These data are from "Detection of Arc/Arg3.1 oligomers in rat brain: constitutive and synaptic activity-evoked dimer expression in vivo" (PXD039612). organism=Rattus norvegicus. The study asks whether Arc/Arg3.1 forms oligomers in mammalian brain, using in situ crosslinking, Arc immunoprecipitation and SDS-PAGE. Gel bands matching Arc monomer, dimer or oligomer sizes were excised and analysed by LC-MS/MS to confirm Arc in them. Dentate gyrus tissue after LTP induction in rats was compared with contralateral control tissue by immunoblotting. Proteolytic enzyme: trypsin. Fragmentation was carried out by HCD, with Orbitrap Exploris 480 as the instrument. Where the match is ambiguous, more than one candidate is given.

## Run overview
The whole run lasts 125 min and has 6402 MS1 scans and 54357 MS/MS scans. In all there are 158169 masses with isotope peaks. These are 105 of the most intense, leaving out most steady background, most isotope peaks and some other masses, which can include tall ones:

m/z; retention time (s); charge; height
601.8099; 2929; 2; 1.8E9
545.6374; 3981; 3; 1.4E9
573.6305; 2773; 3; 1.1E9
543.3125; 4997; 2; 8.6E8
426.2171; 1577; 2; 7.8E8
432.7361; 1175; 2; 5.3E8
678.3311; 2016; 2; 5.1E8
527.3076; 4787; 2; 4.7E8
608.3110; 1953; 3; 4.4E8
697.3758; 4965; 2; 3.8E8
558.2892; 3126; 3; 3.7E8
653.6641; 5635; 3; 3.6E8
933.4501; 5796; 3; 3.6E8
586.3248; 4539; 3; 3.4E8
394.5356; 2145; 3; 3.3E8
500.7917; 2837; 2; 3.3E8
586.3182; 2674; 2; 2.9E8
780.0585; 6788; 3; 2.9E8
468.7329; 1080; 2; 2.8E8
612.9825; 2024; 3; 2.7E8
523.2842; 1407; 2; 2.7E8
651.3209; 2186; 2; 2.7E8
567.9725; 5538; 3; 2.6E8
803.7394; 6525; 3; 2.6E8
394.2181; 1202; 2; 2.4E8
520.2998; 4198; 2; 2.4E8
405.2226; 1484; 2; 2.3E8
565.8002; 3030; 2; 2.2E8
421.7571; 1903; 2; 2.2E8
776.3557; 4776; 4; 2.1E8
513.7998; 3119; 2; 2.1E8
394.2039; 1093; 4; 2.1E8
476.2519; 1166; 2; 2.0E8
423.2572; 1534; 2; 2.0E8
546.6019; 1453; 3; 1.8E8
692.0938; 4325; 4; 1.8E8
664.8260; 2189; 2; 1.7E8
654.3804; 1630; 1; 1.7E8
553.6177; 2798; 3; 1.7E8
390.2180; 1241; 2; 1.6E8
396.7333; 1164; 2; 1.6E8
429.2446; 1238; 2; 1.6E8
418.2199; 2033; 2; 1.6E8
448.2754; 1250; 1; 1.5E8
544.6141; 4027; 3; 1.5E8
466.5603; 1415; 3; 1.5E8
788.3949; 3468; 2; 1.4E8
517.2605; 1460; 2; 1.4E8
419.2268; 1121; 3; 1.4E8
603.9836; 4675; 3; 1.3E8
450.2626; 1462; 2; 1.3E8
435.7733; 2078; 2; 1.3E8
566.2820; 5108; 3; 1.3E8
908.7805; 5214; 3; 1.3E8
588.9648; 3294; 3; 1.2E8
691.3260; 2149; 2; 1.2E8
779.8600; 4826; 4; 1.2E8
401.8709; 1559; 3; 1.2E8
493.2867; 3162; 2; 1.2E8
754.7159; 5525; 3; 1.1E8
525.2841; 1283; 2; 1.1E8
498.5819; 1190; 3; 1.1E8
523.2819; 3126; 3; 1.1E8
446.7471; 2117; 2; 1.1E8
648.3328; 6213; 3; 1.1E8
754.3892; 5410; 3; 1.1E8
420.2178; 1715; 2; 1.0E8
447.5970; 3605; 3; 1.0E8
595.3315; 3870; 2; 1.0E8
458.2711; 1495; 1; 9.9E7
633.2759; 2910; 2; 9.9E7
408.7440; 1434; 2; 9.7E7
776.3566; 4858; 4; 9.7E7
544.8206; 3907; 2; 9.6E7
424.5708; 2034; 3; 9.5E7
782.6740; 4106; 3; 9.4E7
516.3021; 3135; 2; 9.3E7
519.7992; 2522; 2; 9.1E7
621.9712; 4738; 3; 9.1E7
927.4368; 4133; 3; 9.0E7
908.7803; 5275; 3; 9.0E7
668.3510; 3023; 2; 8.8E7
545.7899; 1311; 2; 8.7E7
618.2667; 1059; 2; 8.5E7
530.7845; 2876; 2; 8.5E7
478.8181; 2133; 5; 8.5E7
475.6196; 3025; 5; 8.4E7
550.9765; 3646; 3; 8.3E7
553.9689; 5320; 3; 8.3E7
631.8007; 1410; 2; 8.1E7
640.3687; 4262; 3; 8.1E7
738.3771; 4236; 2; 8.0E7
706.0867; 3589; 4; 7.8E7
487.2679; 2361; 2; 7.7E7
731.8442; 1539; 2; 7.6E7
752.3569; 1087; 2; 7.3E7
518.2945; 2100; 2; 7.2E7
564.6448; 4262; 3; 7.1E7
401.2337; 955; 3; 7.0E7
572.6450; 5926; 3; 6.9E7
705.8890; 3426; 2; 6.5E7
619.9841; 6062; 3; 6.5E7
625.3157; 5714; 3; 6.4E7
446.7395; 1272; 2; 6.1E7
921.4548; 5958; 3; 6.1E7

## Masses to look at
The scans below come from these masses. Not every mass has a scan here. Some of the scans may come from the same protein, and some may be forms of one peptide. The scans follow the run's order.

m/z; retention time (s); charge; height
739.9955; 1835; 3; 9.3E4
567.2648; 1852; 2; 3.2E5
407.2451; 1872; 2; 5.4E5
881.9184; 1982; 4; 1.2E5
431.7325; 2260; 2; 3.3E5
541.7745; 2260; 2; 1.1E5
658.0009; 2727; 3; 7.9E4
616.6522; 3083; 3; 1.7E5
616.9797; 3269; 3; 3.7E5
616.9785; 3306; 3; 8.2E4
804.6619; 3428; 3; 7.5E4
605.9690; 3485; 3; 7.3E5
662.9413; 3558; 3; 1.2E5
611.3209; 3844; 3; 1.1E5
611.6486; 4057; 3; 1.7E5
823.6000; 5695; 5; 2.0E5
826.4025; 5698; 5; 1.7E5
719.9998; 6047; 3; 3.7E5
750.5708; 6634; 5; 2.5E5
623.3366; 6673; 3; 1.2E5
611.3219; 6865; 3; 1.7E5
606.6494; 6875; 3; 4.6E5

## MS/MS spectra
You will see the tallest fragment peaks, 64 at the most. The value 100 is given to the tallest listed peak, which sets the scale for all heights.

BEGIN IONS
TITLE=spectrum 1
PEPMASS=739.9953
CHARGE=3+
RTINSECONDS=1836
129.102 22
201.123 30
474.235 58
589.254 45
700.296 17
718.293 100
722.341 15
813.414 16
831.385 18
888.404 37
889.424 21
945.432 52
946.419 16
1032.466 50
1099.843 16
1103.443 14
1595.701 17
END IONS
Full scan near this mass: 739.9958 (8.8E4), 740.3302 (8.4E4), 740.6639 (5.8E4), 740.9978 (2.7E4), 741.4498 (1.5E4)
What each peak is: 474.235 (y4) | 589.254 (y5) | 718.293 (y6) | 831.385 (y7) | 888.404 (y8) | 945.432 (y9) | 1032.466 (y10) | 813.414 (b8) | 700.296 (y6-H2O) | 201.123 (a2)
Peptide call: DLKGPSSQEDESGGIEDSPDR (90%)
From: Band 4.1-like protein 1 (Epb41l1, Q9WTP0)

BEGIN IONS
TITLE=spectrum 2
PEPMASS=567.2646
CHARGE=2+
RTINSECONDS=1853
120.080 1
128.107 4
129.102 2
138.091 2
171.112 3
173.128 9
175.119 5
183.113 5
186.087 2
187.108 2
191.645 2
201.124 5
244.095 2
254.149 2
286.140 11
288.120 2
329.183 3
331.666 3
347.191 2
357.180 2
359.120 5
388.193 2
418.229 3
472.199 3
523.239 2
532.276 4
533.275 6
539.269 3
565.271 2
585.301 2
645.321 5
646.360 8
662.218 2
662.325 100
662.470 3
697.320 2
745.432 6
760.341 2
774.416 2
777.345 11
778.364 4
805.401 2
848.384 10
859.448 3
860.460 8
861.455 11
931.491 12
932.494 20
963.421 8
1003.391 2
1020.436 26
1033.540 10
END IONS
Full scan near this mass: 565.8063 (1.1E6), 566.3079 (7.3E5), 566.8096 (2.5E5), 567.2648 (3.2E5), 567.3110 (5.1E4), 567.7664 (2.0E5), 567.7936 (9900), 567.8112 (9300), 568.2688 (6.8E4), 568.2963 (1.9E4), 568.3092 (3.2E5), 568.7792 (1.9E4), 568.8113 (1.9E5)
What each peak is: 175.119 (y1) | 565.271 (y4) | 662.325 (y5) | 331.666 (y5(2+)) | 777.345 (y6) | 848.384 (y7) | 963.421 (y8) | 1020.436 (y9) | 171.112 (b2) | 286.140 (b3) | 357.180 (b4) | 472.199 (b5) | 329.183 (a4) | 359.120 (internal-GDAD) | 120.080 (F immonium)
Peptide call: LGDADPNFER (99%)
From: Serine/threonine-protein kinase SIK3 (Sik3, M0RD40)
Likely also present: VTADVINAAEK, charge 2, m/z 565.81; its peaks: 201.124 (b2) | 347.191 (y3) | 418.229 (y4) | 532.276 (y5) | 859.448 (y8)

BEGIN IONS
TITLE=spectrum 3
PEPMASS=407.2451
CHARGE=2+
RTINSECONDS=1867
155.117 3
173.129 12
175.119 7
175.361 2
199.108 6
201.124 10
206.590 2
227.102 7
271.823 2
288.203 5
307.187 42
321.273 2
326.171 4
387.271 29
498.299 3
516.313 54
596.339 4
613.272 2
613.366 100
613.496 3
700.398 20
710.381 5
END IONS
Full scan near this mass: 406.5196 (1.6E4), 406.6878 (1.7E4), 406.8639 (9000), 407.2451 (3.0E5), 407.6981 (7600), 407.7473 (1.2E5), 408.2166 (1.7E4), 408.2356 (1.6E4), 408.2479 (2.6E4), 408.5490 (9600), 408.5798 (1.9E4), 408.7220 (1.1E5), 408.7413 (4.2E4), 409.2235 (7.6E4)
What each peak is: 175.119 (y1) | 288.203 (y2) | 387.271 (y3) | 516.313 (y4) | 613.366 (y5) | 307.187 (y5(2+)) | 201.124 (b2) | 498.299 (y4-H2O) | 596.339 (y5-NH3) | 173.129 (a2) | 199.108 (internal-PE-CO) | 227.102 (internal-PE) | 326.171 (internal-PEV)
Peptide call: SLPEVLR (99%)
From: Pro-adrenomedullin (Adm, P43145)

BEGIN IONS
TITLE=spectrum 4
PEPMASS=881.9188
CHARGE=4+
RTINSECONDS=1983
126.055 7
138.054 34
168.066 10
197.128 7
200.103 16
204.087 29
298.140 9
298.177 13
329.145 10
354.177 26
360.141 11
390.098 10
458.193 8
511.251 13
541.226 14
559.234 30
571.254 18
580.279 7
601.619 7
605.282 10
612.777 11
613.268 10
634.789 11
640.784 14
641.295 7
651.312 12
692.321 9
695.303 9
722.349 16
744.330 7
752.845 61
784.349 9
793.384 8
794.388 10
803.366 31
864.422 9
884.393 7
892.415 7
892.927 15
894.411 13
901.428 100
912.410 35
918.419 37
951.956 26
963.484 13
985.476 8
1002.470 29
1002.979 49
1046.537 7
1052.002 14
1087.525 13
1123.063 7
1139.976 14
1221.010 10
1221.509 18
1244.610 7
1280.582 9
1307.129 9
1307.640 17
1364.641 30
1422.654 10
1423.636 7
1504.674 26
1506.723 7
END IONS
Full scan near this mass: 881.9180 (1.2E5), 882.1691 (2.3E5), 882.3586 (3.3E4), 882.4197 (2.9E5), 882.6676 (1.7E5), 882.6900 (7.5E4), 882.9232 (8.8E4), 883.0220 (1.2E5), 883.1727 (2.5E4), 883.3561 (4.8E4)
What each peak is: 692.321 (y6) | 918.419 (y8) | 1504.674 (y14) | 752.845 (y14(2+)) | 803.366 (y15(2+)) | 901.428 (y17(2+)) | 951.956 (y18(2+)) | 1002.470 (y19(2+)) | 1052.002 (y20(2+)) | 1087.525 (y21(2+)) | 1123.063 (y22(2+)) | 1307.129 (y26(2+)) | 200.103 (b2) | 329.145 (b3) | 458.193 (b4) | 559.234 (b5) | 784.349 (b7) | 912.410 (b8) | 1280.582 (b12) | 1422.654 (b14) | 695.303 (y13-H2O(2+)) | 744.330 (y14-NH3(2+)) | 892.415 (y17-H2O(2+)) | 892.927 (y17-NH3(2+)) | 541.226 (b5-H2O) | 894.411 (b8-H2O) | 197.128 (internal-PV) | 298.140 (internal-PEA) | 298.177 (internal-TPV) | 354.177 (internal-PQQ) | 360.141 (internal-EET) | 511.251 (internal-PEAAAA) | 651.312 (internal-PQQPEA) | 1002.979 (y19(2+)+i) | 1307.640 (y26(2+)+i)
Peptide call: AQEETPQQPEAAAAVTTPVTPAGHSHPETNSNEK (90%)
From: Band 4.1-like protein 1 (Epb41l1, Q9WTP0)

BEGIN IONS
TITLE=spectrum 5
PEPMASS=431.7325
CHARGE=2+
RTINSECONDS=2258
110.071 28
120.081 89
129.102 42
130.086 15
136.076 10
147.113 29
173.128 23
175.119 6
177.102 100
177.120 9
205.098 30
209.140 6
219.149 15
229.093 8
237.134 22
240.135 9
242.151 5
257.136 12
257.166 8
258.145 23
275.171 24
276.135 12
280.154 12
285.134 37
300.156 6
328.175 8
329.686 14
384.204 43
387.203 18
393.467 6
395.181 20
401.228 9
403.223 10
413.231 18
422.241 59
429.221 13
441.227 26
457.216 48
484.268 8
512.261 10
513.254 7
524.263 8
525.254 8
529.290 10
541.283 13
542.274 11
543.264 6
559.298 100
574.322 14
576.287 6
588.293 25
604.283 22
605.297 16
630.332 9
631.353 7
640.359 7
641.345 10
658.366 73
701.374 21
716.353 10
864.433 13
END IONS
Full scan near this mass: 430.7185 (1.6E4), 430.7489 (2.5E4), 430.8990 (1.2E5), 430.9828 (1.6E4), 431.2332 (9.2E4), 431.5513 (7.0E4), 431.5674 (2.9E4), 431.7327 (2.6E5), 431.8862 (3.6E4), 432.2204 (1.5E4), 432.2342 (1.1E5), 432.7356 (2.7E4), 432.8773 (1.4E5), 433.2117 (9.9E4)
What each peak is: 147.113 (y1) | 275.171 (y2) | 422.241 (y3) | 559.298 (y4) | 280.154 (y4(2+)) | 658.366 (y5) | 329.686 (y5(2+)) | 403.223 (y6(2+)) | 205.098 (b2) | 441.227 (b4) | 588.293 (b5) | 716.353 (b6) | 129.102 (y1-H2O) | 130.086 (y1-NH3) | 258.145 (y2-NH3) | 542.274 (y4-NH3) | 641.345 (y5-NH3) | 177.102 (a2) | 413.231 (a4) | 209.140 (internal-VH-CO) | 237.134 (internal-VH) | 276.135 (internal-FQ) | 285.134 (internal-HF) | 384.204 (internal-FVH) | 512.261 (internal-VHFQ) | 110.071 (H immonium) | 120.081 (F immonium)
Peptide call: GFVHFQK (99%)
From: Poly(A) binding protein, cytoplasmic 1-like 2A (Pabpc1l2b, A0A8I5ZSJ2)

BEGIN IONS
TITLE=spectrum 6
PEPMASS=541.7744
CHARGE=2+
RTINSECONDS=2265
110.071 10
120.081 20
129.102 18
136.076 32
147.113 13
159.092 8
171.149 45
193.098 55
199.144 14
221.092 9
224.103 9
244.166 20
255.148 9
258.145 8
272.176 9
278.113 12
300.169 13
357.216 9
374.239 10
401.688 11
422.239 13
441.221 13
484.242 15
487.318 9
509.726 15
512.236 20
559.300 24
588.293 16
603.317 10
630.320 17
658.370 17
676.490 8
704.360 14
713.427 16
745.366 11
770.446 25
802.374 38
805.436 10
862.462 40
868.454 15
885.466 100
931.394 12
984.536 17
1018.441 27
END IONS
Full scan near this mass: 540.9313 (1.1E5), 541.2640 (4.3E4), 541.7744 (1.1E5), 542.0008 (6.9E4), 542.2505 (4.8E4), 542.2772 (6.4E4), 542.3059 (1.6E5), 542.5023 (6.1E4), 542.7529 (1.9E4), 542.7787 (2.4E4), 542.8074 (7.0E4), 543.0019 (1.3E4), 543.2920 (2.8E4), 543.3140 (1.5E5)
Relative to scan 5, the neutral mass is about 220.08 Da heavier. The two peak together, so the shorter may have broken off the longer in the ion source. The peaks in common include that scan's y1, y3, y4 and y5.
What each peak is: 147.113 (y1) | 422.239 (y3) | 559.300 (y4) | 658.370 (y5) | 805.436 (y6) | 862.462 (y7) | 221.092 (b2) | 278.113 (b3) | 129.102 (y1-H2O) | 258.145 (y2-NH3) | 193.098 (a2) | 441.221 (internal-GFVH) | 110.071 (H immonium) | 120.081 (F immonium) | 136.076 (Y immonium)
Peptide call: GYGFVHFQK (99%)
From: Poly(A) binding protein, cytoplasmic 1-like 2A (Pabpc1l2b, A0A8I5ZSJ2)

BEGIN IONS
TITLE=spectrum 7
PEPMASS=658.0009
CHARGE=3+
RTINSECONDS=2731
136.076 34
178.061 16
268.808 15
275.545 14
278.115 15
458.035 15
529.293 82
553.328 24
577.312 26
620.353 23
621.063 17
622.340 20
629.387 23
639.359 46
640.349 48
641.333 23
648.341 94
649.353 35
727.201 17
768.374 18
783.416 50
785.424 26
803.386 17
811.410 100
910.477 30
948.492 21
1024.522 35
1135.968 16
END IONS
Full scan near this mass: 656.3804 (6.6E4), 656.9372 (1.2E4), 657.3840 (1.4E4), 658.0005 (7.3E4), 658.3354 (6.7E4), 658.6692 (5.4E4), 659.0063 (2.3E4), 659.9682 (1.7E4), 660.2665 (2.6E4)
What each peak is: 529.293 (y5) | 785.424 (y7) | 948.492 (y8) | 577.312 (b5) | 648.341 (b6) | 811.410 (b7) | 910.477 (b8) | 1024.522 (b9) | 639.359 (y6-H2O) | 768.374 (y7-NH3) | 620.353 (a6) | 783.416 (a7) | 278.115 (internal-NY) | 136.076 (Y immonium)
Peptide call: RSLGYAYVNYQQPVDAK (90%)
From: Poly(A) binding protein, cytoplasmic 1-like 2A (Pabpc1l2b, A0A8I5ZSJ2)

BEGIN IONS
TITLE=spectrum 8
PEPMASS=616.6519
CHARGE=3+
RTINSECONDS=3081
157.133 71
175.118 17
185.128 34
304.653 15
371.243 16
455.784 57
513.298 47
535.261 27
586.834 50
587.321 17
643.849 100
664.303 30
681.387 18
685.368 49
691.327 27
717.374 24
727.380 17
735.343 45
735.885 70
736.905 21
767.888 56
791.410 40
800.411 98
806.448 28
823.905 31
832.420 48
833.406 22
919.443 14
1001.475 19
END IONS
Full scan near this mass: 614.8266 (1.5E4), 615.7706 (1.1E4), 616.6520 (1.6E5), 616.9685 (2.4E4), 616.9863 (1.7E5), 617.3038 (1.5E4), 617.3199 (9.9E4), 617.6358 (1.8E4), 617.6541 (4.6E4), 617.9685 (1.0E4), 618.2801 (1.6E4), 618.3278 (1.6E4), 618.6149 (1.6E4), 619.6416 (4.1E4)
What each peak is: 175.118 (y1) | 371.243 (y3) | 455.784 (y8(2+)) | 513.298 (y9(2+)) | 586.834 (y10(2+)) | 643.849 (y11(2+)) | 717.374 (y12(2+)) | 767.888 (y13(2+)) | 832.420 (y14(2+)) | 185.128 (b2) | 681.387 (y6-NH3) | 685.368 (y12-CH4SO(2+)) | 823.905 (y14-NH3(2+)) | 157.133 (a2)
Peptide call: ALETM[+15.9949]NFDVINGRPVR (99%)
From: Poly(A) binding protein, cytoplasmic 1-like 2A (Pabpc1l2b, A0A8I5ZSJ2)

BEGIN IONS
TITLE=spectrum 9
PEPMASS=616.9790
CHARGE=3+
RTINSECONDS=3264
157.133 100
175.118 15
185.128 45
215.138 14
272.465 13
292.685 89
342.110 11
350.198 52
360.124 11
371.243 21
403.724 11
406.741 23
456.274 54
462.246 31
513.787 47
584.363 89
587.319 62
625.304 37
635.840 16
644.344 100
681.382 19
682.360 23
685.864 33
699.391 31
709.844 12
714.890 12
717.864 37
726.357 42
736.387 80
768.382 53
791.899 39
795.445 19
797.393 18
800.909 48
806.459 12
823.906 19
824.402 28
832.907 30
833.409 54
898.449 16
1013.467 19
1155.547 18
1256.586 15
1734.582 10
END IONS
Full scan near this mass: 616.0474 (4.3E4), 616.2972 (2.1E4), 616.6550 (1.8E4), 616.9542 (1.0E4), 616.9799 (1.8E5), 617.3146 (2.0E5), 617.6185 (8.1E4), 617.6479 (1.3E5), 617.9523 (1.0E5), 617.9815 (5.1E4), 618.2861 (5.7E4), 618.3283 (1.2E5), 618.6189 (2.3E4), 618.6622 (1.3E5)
Against scan 8, the neutral mass is about 0.98 Da heavier. Recurring here: scan 8's b2, y1 and y3. Moved by the same mass, divided by the ion's charge: scan 8's y8(2+) to 456.274, y9(2+) to 513.787, y10(2+) to 587.319, y11(2+) to 644.344, y12(2+) to 717.864.
What each peak is: 175.118 (y1) | 371.243 (y3) | 584.363 (y5) | 292.685 (y5(2+)) | 699.391 (y6) | 350.198 (y6(2+)) | 406.741 (y7(2+)) | 456.274 (y8(2+)) | 513.787 (y9(2+)) | 587.319 (y10(2+)) | 644.344 (y11(2+)) | 717.864 (y12(2+)) | 768.382 (y13(2+)) | 832.907 (y14(2+)) | 185.128 (b2) | 682.360 (y6-NH3) | 795.445 (y7-NH3) | 685.864 (y12-CH4SO(2+)) | 736.387 (y13-CH4SO(2+)) | 800.909 (y14-CH4SO(2+)) | 823.906 (y14-H2O(2+)) | 824.402 (y14-NH3(2+)) | 157.133 (a2) | 833.409 (y14(2+)+i)
Peptide call: ALETM[+15.9949]NFDVIN[+0.9840]GRPVR (99%)
From: Poly(A) binding protein, cytoplasmic 1-like 2A (Pabpc1l2b, A0A8I5ZSJ2)

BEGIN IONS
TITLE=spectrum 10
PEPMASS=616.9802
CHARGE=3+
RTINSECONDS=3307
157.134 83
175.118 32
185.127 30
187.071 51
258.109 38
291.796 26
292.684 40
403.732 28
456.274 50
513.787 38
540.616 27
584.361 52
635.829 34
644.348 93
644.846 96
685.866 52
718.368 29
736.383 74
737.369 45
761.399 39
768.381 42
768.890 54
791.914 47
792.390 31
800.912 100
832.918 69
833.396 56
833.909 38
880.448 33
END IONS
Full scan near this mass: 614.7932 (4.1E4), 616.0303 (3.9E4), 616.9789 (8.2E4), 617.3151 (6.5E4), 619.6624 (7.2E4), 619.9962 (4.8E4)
The same precursor as scan 9. Recurring here: scan 9's y1, y5, y5(2+), y8(2+), y9(2+), y11(2+), y13(2+) and y14(2+).
What each peak is: 175.118 (y1) | 584.361 (y5) | 292.684 (y5(2+)) | 456.274 (y8(2+)) | 513.787 (y9(2+)) | 644.348 (y11(2+)) | 768.381 (y13(2+)) | 832.918 (y14(2+)) | 185.127 (b2) | 635.829 (y11-NH3(2+)) | 736.383 (y13-CH4SO(2+)) | 880.448 (y15-H2O(2+)) | 157.134 (a2) | 644.846 (y11(2+)+i)
Peptide call: ALETM[+15.9949]NFDVIN[+0.9840]GRPVR (90%)
From: Poly(A) binding protein, cytoplasmic 1-like 2A (Pabpc1l2b, A0A8I5ZSJ2)

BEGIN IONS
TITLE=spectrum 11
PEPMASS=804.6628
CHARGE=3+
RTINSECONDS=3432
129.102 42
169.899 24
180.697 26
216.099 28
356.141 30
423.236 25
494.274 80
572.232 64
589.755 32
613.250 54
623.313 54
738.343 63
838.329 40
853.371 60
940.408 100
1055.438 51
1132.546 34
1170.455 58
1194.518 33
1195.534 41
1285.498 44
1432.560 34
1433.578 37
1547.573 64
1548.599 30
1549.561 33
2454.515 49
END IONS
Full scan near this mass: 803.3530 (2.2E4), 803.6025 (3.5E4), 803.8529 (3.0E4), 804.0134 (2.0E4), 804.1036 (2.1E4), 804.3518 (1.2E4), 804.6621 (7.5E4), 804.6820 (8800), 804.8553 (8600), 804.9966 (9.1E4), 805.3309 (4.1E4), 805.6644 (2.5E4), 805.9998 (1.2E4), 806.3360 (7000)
What each peak is: 423.236 (y3) | 494.274 (y4) | 623.313 (y5) | 738.343 (y6) | 853.371 (y7) | 940.408 (y8) | 1055.438 (y9) | 1170.455 (y10) | 1285.498 (y11) | 1432.560 (y12) | 1547.573 (y13) | 838.329 (y14(2+)) | 216.099 (b2) | 572.232 (b6-H2O) | 613.250 (b11-NH3(2+))
Peptide call: QSTSADFKDFDDDSDDEATFR (99%)
From: Poly(A) binding protein, cytoplasmic 1-like 2A (Pabpc1l2b, A0A8I5ZSJ2)

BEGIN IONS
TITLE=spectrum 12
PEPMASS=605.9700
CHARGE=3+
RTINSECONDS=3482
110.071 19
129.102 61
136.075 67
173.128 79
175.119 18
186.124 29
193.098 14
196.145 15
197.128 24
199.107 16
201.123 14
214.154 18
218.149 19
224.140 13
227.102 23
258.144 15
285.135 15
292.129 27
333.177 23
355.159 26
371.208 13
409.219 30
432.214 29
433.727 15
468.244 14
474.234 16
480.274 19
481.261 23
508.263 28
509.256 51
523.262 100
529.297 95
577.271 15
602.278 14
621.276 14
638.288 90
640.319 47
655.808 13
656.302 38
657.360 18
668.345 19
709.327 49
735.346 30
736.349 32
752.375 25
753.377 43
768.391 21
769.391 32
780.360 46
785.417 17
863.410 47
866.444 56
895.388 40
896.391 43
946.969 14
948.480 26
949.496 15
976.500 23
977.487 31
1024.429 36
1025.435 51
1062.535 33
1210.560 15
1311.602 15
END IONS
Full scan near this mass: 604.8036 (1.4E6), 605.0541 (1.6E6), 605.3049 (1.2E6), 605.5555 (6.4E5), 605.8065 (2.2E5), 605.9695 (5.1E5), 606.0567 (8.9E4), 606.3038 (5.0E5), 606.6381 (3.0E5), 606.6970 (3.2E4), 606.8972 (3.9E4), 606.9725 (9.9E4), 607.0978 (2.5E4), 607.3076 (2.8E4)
Compared with scan 7, this peptide measures about 156.09 Da lighter. Recurring here: scan 7's y5, y7 and y8.
What each peak is: 218.149 (y2) | 333.177 (y3) | 529.297 (y5) | 657.360 (y6) | 785.417 (y7) | 948.480 (y8) | 1062.535 (y9) | 201.123 (b2) | 258.144 (b3) | 129.102 (y1-H2O) | 768.391 (y7-NH3) | 474.234 (b5-H2O) | 173.128 (a2) | 292.129 (internal-GYA) | 136.075 (Y immonium)
Peptide call: SLGYAYVNYQQPVDAK (99%)
From: Poly(A) binding protein, cytoplasmic 1-like 2A (Pabpc1l2b, A0A8I5ZSJ2)

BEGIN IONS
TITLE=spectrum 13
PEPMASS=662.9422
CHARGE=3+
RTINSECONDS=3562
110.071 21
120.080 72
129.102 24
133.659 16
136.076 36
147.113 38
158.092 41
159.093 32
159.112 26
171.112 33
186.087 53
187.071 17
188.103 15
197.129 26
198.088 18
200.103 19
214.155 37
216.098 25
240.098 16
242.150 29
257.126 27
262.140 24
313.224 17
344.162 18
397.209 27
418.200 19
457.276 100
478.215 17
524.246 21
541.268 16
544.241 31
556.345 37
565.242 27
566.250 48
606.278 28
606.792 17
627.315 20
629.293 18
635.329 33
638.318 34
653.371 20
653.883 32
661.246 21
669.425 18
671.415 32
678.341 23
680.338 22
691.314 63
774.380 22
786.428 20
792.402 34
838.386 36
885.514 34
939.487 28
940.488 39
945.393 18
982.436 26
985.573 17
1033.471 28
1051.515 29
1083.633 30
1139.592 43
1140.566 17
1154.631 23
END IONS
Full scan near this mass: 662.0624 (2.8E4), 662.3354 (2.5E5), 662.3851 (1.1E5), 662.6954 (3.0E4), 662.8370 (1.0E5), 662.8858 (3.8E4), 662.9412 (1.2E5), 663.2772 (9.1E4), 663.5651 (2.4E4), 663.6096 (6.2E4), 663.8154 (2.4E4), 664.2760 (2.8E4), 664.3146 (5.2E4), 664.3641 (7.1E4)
What each peak is: 147.113 (y1) | 397.209 (y3) | 544.241 (y4) | 691.314 (y5) | 838.386 (y6) | 982.436 (y8) | 216.098 (b2) | 541.268 (b5) | 129.102 (y1-H2O) | 627.315 (y5-CH4SO) | 774.380 (y6-CH4SO) | 1033.471 (y9-CH4SO) | 198.088 (b2-H2O) | 188.103 (a2) | 344.162 (internal-PVM[+15.9949]) | 120.080 (F immonium) | 136.076 (Y immonium)
Peptide call: NTEPVM[+15.9949]DSDGSFFM[+15.9949]YSK (99%)
From: Ig gamma-2B chain C region (Igh-1a, P20761)

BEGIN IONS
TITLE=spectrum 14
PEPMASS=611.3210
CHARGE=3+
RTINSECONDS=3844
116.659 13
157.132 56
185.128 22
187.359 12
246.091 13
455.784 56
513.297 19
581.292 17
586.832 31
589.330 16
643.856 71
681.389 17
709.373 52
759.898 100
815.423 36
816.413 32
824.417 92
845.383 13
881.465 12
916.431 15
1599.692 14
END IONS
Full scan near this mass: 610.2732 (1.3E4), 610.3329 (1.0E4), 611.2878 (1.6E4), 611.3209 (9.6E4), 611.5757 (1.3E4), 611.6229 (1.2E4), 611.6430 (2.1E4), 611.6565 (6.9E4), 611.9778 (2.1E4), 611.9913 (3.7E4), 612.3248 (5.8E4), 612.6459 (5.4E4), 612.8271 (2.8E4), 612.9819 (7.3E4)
Relative to scan 8, this peptide measures about 15.99 Da lighter. The peaks in common include scan 8's b2, y8(2+), y9(2+), y10(2+) and y11(2+). Shifted by that mass, divided by the ion's charge: scan 8's y12(2+) to 709.373, y13(2+) to 759.898, y14(2+) to 824.417.
What each peak is: 455.784 (y8(2+)) | 513.297 (y9(2+)) | 586.832 (y10(2+)) | 643.856 (y11(2+)) | 709.373 (y12(2+)) | 759.898 (y13(2+)) | 824.417 (y14(2+)) | 185.128 (b2) | 157.132 (a2) | 246.091 (internal-MN)
Peptide call: ALETMNFDVINGRPVR (90%)
From: Poly(A) binding protein, cytoplasmic 1-like 2A (Pabpc1l2b, A0A8I5ZSJ2)

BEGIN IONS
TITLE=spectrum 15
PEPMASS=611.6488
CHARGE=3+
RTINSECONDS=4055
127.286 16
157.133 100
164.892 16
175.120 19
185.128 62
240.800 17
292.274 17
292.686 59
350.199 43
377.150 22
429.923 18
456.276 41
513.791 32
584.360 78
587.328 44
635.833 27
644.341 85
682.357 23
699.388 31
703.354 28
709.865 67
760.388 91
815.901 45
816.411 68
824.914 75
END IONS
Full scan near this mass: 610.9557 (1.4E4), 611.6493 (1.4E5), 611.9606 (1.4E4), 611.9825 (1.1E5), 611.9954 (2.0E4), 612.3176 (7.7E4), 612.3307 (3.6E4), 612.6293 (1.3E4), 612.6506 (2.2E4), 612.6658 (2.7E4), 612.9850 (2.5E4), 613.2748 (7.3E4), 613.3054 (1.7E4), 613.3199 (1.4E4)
Compared with scan 14, this peptide measures about 0.98 Da heavier. Shared peaks include that scan's b2. Shifted by that mass, divided by the ion's charge: scan 14's y8(2+) to 456.276, y9(2+) to 513.791, y10(2+) to 587.328, y11(2+) to 644.341, y12(2+) to 709.865.
What each peak is: 175.120 (y1) | 584.360 (y5) | 292.686 (y5(2+)) | 699.388 (y6) | 350.199 (y6(2+)) | 456.276 (y8(2+)) | 513.791 (y9(2+)) | 587.328 (y10(2+)) | 644.341 (y11(2+)) | 709.865 (y12(2+)) | 760.388 (y13(2+)) | 824.914 (y14(2+)) | 185.128 (b2) | 682.357 (y6-NH3) | 635.833 (y11-NH3(2+)) | 815.901 (y14-H2O(2+)) | 816.411 (y14-NH3(2+)) | 157.133 (a2)
Peptide call: ALETMNFDVIN[+0.9840]GRPVR (99%)
From: Poly(A) binding protein, cytoplasmic 1-like 2A (Pabpc1l2b, A0A8I5ZSJ2)

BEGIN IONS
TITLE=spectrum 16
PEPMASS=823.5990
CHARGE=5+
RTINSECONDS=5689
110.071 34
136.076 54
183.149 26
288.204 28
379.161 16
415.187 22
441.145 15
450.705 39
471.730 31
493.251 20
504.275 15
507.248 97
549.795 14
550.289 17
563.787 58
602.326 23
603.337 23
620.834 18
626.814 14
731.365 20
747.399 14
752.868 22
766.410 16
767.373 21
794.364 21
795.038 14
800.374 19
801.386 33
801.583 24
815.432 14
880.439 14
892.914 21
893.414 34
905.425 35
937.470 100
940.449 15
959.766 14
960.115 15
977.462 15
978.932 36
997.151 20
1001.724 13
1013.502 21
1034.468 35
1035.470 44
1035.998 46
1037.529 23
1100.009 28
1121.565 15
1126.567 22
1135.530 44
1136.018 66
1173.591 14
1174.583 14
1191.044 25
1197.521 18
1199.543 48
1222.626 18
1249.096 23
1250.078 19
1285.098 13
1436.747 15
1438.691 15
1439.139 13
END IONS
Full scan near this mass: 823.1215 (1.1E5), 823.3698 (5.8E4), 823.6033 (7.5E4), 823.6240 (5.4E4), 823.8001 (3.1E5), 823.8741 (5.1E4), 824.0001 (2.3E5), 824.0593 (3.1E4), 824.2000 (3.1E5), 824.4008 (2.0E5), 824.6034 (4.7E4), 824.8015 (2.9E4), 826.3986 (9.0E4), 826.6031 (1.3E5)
What each peak is: 288.204 (y2) | 504.275 (y4) | 603.337 (y5) | 766.410 (y6) | 880.439 (y7) | 937.470 (y8) | 1173.591 (y10) | 892.914 (y15(2+)) | 978.932 (y17(2+)) | 1035.470 (y18(2+)) | 1100.009 (y19(2+)) | 1135.530 (y20(2+)) | 1199.543 (y21(2+)) | 1249.096 (y22(2+)) | 471.730 (b8(2+)) | 1013.502 (b9) | 507.248 (b9(2+)) | 1126.567 (b10) | 563.787 (b10(2+)) | 1191.044 (y21-NH3(2+)) | 183.149 (a2) | 379.161 (internal-GSYA) | 110.071 (H immonium) | 136.076 (Y immonium) | 893.414 (y15(2+)+i)
Peptide call: LPC[+57.0215]SFVTHALLGSYAVQAELGDHDTEEHVGNYVSELR (90%)
From: Band 4.1-like protein 1 (Epb41l1, Q9WTP0)

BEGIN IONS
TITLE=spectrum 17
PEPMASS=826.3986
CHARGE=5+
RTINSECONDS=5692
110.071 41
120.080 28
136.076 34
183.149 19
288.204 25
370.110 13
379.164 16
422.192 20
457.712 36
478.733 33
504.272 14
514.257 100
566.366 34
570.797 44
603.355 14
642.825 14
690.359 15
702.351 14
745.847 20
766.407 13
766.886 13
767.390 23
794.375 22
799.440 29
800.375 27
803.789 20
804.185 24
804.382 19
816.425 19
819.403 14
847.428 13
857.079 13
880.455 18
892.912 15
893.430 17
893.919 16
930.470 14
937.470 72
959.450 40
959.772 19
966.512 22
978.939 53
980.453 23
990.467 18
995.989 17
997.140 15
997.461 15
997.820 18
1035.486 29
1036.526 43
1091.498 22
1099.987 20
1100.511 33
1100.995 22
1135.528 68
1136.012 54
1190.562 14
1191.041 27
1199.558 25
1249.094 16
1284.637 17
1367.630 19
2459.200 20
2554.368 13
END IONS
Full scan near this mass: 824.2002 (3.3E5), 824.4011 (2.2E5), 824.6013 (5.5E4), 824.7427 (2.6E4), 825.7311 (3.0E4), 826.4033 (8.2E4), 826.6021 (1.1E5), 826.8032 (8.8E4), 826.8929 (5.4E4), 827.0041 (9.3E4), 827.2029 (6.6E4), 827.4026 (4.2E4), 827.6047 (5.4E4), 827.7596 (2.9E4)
Against scan 16, this peptide measures about 14.00 Da heavier. Shared peaks include scan 16's y8, y15(2+), y17(2+), y18(2+), y19(2+), y20(2+), y21(2+) and y22(2+). Shifted by that mass, divided by the ion's charge: that scan's b8(2+) to 478.733, b9(2+) to 514.257, b10(2+) to 570.797.
What each peak is: 288.204 (y2) | 504.272 (y4) | 603.355 (y5) | 766.407 (y6) | 880.455 (y7) | 937.470 (y8) | 1036.526 (y9) | 766.886 (y13(2+)) | 892.912 (y15(2+)) | 978.939 (y17(2+)) | 1035.486 (y18(2+)) | 1099.987 (y19(2+)) | 1135.528 (y20(2+)) | 1199.558 (y21(2+)) | 1249.094 (y22(2+)) | 803.789 (y36(5+)) | 819.403 (b7) | 478.733 (b8(2+)) | 514.257 (b9(2+)) | 570.797 (b10(2+)) | 816.425 (b15(2+)) | 1284.637 (y11-H2O) | 642.825 (y11-H2O(2+)) | 1091.498 (y19-NH3(2+)) | 1190.562 (y21-H2O(2+)) | 1191.041 (y21-NH3(2+)) | 690.359 (b13-H2O(2+)) | 183.149 (a2) | 379.164 (internal-GSYA) | 110.071 (H immonium) | 120.080 (F immonium) | 136.076 (Y immonium) | 767.390 (y13(2+)+i)
Peptide call: LPC[+71.0371]SFVTHALLGSYAVQAELGDHDTEEHVGNYVSELR (65%); alternatively none of these (35%)
From: Band 4.1-like protein 1 (Epb41l1, Q9WTP0), if the peptide is right

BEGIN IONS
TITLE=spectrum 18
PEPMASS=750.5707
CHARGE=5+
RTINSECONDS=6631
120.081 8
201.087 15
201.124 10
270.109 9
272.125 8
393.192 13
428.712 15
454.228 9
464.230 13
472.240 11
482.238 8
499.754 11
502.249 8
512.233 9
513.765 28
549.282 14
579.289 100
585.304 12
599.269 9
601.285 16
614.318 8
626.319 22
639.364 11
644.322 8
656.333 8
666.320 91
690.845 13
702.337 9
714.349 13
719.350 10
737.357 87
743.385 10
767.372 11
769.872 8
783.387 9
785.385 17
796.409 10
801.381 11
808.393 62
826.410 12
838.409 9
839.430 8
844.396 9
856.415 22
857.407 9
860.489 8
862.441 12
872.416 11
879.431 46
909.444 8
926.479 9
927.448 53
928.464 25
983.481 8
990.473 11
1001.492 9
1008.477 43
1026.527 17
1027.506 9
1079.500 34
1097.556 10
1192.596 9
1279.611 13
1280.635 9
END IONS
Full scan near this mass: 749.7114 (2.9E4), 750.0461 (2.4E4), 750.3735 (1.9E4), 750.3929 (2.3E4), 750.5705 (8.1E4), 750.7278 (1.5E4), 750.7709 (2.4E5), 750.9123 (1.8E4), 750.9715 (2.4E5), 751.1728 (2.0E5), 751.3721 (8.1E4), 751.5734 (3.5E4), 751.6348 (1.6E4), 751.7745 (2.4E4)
What each peak is: 482.238 (y4) | 579.289 (y5) | 666.320 (y6) | 737.357 (y7) | 808.393 (y8) | 879.431 (y9) | 1008.477 (y10) | 1079.500 (y11) | 1192.596 (y12) | 714.349 (b8) | 785.385 (b9) | 393.192 (b9(2+)) | 856.415 (b10) | 428.712 (b10(2+)) | 927.448 (b11) | 464.230 (b11(2+)) | 1026.527 (b12) | 513.765 (b12(2+)) | 1097.556 (b13) | 549.282 (b13(2+)) | 719.350 (y7-H2O) | 990.473 (y10-H2O) | 512.233 (b5-NH3) | 767.372 (b9-H2O) | 838.409 (b10-H2O) | 909.444 (b11-H2O) | 626.319 (b15-H2O(2+)) | 690.845 (b16-H2O(2+)) | 769.872 (b18-H2O(2+)) | 826.410 (b19-H2O(2+)) | 201.087 (internal-AE) | 201.124 (internal-SL) | 272.125 (internal-AEA)
Peptide call: EKAEAGGAAAAVAATEASLAEASLEEASLAEAAASPSYGR (90%)
From: Poly(A) binding protein, cytoplasmic 1-like 2A (Pabpc1l2b, A0A8I5ZSJ2)

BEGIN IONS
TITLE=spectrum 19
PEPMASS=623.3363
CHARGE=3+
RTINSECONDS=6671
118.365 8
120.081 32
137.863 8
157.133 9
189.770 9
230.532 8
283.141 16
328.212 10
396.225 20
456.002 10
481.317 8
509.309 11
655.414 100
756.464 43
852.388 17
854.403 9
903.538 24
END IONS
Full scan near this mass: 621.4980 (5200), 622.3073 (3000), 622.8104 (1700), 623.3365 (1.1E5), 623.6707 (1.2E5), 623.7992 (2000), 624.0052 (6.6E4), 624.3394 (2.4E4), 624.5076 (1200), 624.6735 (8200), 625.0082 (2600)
What each peak is: 655.414 (y6) | 328.212 (y6(2+)) | 756.464 (y7) | 903.538 (y8) | 852.388 (b8) | 157.133 (a2) | 283.141 (internal-PGQ) | 396.225 (internal-PGQL) | 509.309 (internal-PGQLL) | 120.081 (F immonium)
Peptide call: IADFGFSNLFTPGQLLK (90%)
From: Serine/threonine-protein kinase SIK3 (Sik3, M0RD40)

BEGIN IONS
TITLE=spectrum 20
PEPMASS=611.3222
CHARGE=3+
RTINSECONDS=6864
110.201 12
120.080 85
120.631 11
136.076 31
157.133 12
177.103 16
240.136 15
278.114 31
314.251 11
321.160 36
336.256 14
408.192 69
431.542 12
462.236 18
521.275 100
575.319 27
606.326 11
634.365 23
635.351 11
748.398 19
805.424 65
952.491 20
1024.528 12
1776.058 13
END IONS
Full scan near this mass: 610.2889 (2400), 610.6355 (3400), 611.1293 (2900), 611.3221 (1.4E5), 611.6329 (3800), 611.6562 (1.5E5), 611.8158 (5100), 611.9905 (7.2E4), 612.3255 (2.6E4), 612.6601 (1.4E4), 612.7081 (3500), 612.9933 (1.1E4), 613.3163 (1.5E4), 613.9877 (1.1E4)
What each peak is: 321.160 (y2) | 408.192 (y3) | 521.275 (y4) | 634.365 (y5) | 748.398 (y6) | 805.424 (y7) | 952.491 (y8) | 462.236 (b4) | 575.319 (b5) | 157.133 (a2) | 278.114 (internal-YN) | 120.080 (F immonium) | 136.076 (Y immonium)
Peptide call: ALYNIFSAFGNILSC[+71.0371]K (40%); alternatively none of these (60%)
From: Poly(A) binding protein, cytoplasmic 1-like 2A (Pabpc1l2b, A0A8I5ZSJ2), if the peptide is right

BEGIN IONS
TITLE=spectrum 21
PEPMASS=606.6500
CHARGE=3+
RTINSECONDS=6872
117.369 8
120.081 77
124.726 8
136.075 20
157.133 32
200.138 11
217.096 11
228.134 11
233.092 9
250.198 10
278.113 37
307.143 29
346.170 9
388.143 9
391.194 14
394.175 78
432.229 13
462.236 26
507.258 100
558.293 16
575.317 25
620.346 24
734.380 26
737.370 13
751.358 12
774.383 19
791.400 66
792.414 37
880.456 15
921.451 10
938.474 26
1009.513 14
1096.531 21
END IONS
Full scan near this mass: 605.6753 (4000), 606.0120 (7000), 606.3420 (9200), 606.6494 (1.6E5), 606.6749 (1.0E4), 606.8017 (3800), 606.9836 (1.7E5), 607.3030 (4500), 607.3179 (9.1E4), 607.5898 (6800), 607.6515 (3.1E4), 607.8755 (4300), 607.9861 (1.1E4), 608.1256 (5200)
What each peak is: 307.143 (y2) | 394.175 (y3) | 507.258 (y4) | 620.346 (y5) | 734.380 (y6) | 791.400 (y7) | 938.474 (y8) | 1009.513 (y9) | 462.236 (b4) | 575.317 (b5) | 880.456 (b8) | 774.383 (y7-NH3) | 921.451 (y8-NH3) | 558.293 (b5-NH3) | 157.133 (a2) | 200.138 (internal-NI-CO) | 228.134 (internal-NI) | 278.113 (internal-YN) | 391.194 (internal-LYN) | 120.081 (F immonium) | 136.075 (Y immonium)
Peptide call: ALYNIFSAFGNILSC[+57.0215]K (90%)
From: Poly(A) binding protein, cytoplasmic 1-like 2A (Pabpc1l2b, A0A8I5ZSJ2)

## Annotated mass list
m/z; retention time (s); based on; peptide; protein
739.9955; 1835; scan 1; DLKGPSSQEDESGGIEDSPDR; Epb41l1
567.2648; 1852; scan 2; LGDADPNFER; Sik3
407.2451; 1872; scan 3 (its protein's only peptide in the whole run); SLPEVLR; Adm (rests on one peptide)
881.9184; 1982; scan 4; AQEETPQQPEAAAAVTTPVTPAGHSHPETNSNEK; Epb41l1
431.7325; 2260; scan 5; GFVHFQK; Pabpc1l2b
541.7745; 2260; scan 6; GYGFVHFQK; Pabpc1l2b
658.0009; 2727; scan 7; RSLGYAYVNYQQPVDAK; Pabpc1l2b
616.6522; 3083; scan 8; ALETM[+15.9949]NFDVINGRPVR; Pabpc1l2b
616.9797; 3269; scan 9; ALETM[+15.9949]NFDVIN[+0.9840]GRPVR; Pabpc1l2b
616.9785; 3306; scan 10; ALETM[+15.9949]NFDVIN[+0.9840]GRPVR; Pabpc1l2b
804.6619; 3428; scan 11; QSTSADFKDFDDDSDDEATFR; Pabpc1l2b
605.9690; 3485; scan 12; SLGYAYVNYQQPVDAK; Pabpc1l2b
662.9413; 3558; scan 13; NTEPVM[+15.9949]DSDGSFFM[+15.9949]YSK; Igh-1a
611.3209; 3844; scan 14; ALETMNFDVINGRPVR; Pabpc1l2b
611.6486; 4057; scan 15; ALETMNFDVIN[+0.9840]GRPVR; Pabpc1l2b
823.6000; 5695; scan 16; LPC[+57.0215]SFVTHALLGSYAVQAELGDHDTEEHVGNYVSELR; Epb41l1
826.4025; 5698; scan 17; LPC[+71.0371]SFVTHALLGSYAVQAELGDHDTEEHVGNYVSELR (uncertain); Epb41l1, if the peptide is right
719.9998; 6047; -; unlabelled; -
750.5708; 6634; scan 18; EKAEAGGAAAAVAATEASLAEASLEEASLAEAAASPSYGR; Pabpc1l2b
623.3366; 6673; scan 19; IADFGFSNLFTPGQLLK; Sik3
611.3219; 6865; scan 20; ALYNIFSAFGNILSC[+71.0371]K (only a guess); Pabpc1l2b, if the peptide is right
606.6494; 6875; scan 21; ALYNIFSAFGNILSC[+57.0215]K; Pabpc1l2b

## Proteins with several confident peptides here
- Scans 1, 4 and 16: 3 peptides of Band 4.1-like protein 1 (Epb41l1, Q9WTP0). These scans cover residues 14-47, 205-241 and 660-680 of its 879 residues. Scan 17 may belong here too.
- Scans 2 and 19: 2 peptides of Serine/threonine-protein kinase SIK3 (Sik3, M0RD40). These scans cover residues 204-220 and 319-328 of its 1369 residues.
- Scans 5, 6, 7, 8, 9, 10, 11, 12, 14, 15, 18 and 21: 8 peptides of Poly(A) binding protein, cytoplasmic 1-like 2A (Pabpc1l2b, A0A8I5ZSJ2). These scans cover residues 256-295, 367-383, 385-400, 431-446, 456-464 and 506-526 of its 526 residues. Scan 20 may belong here too.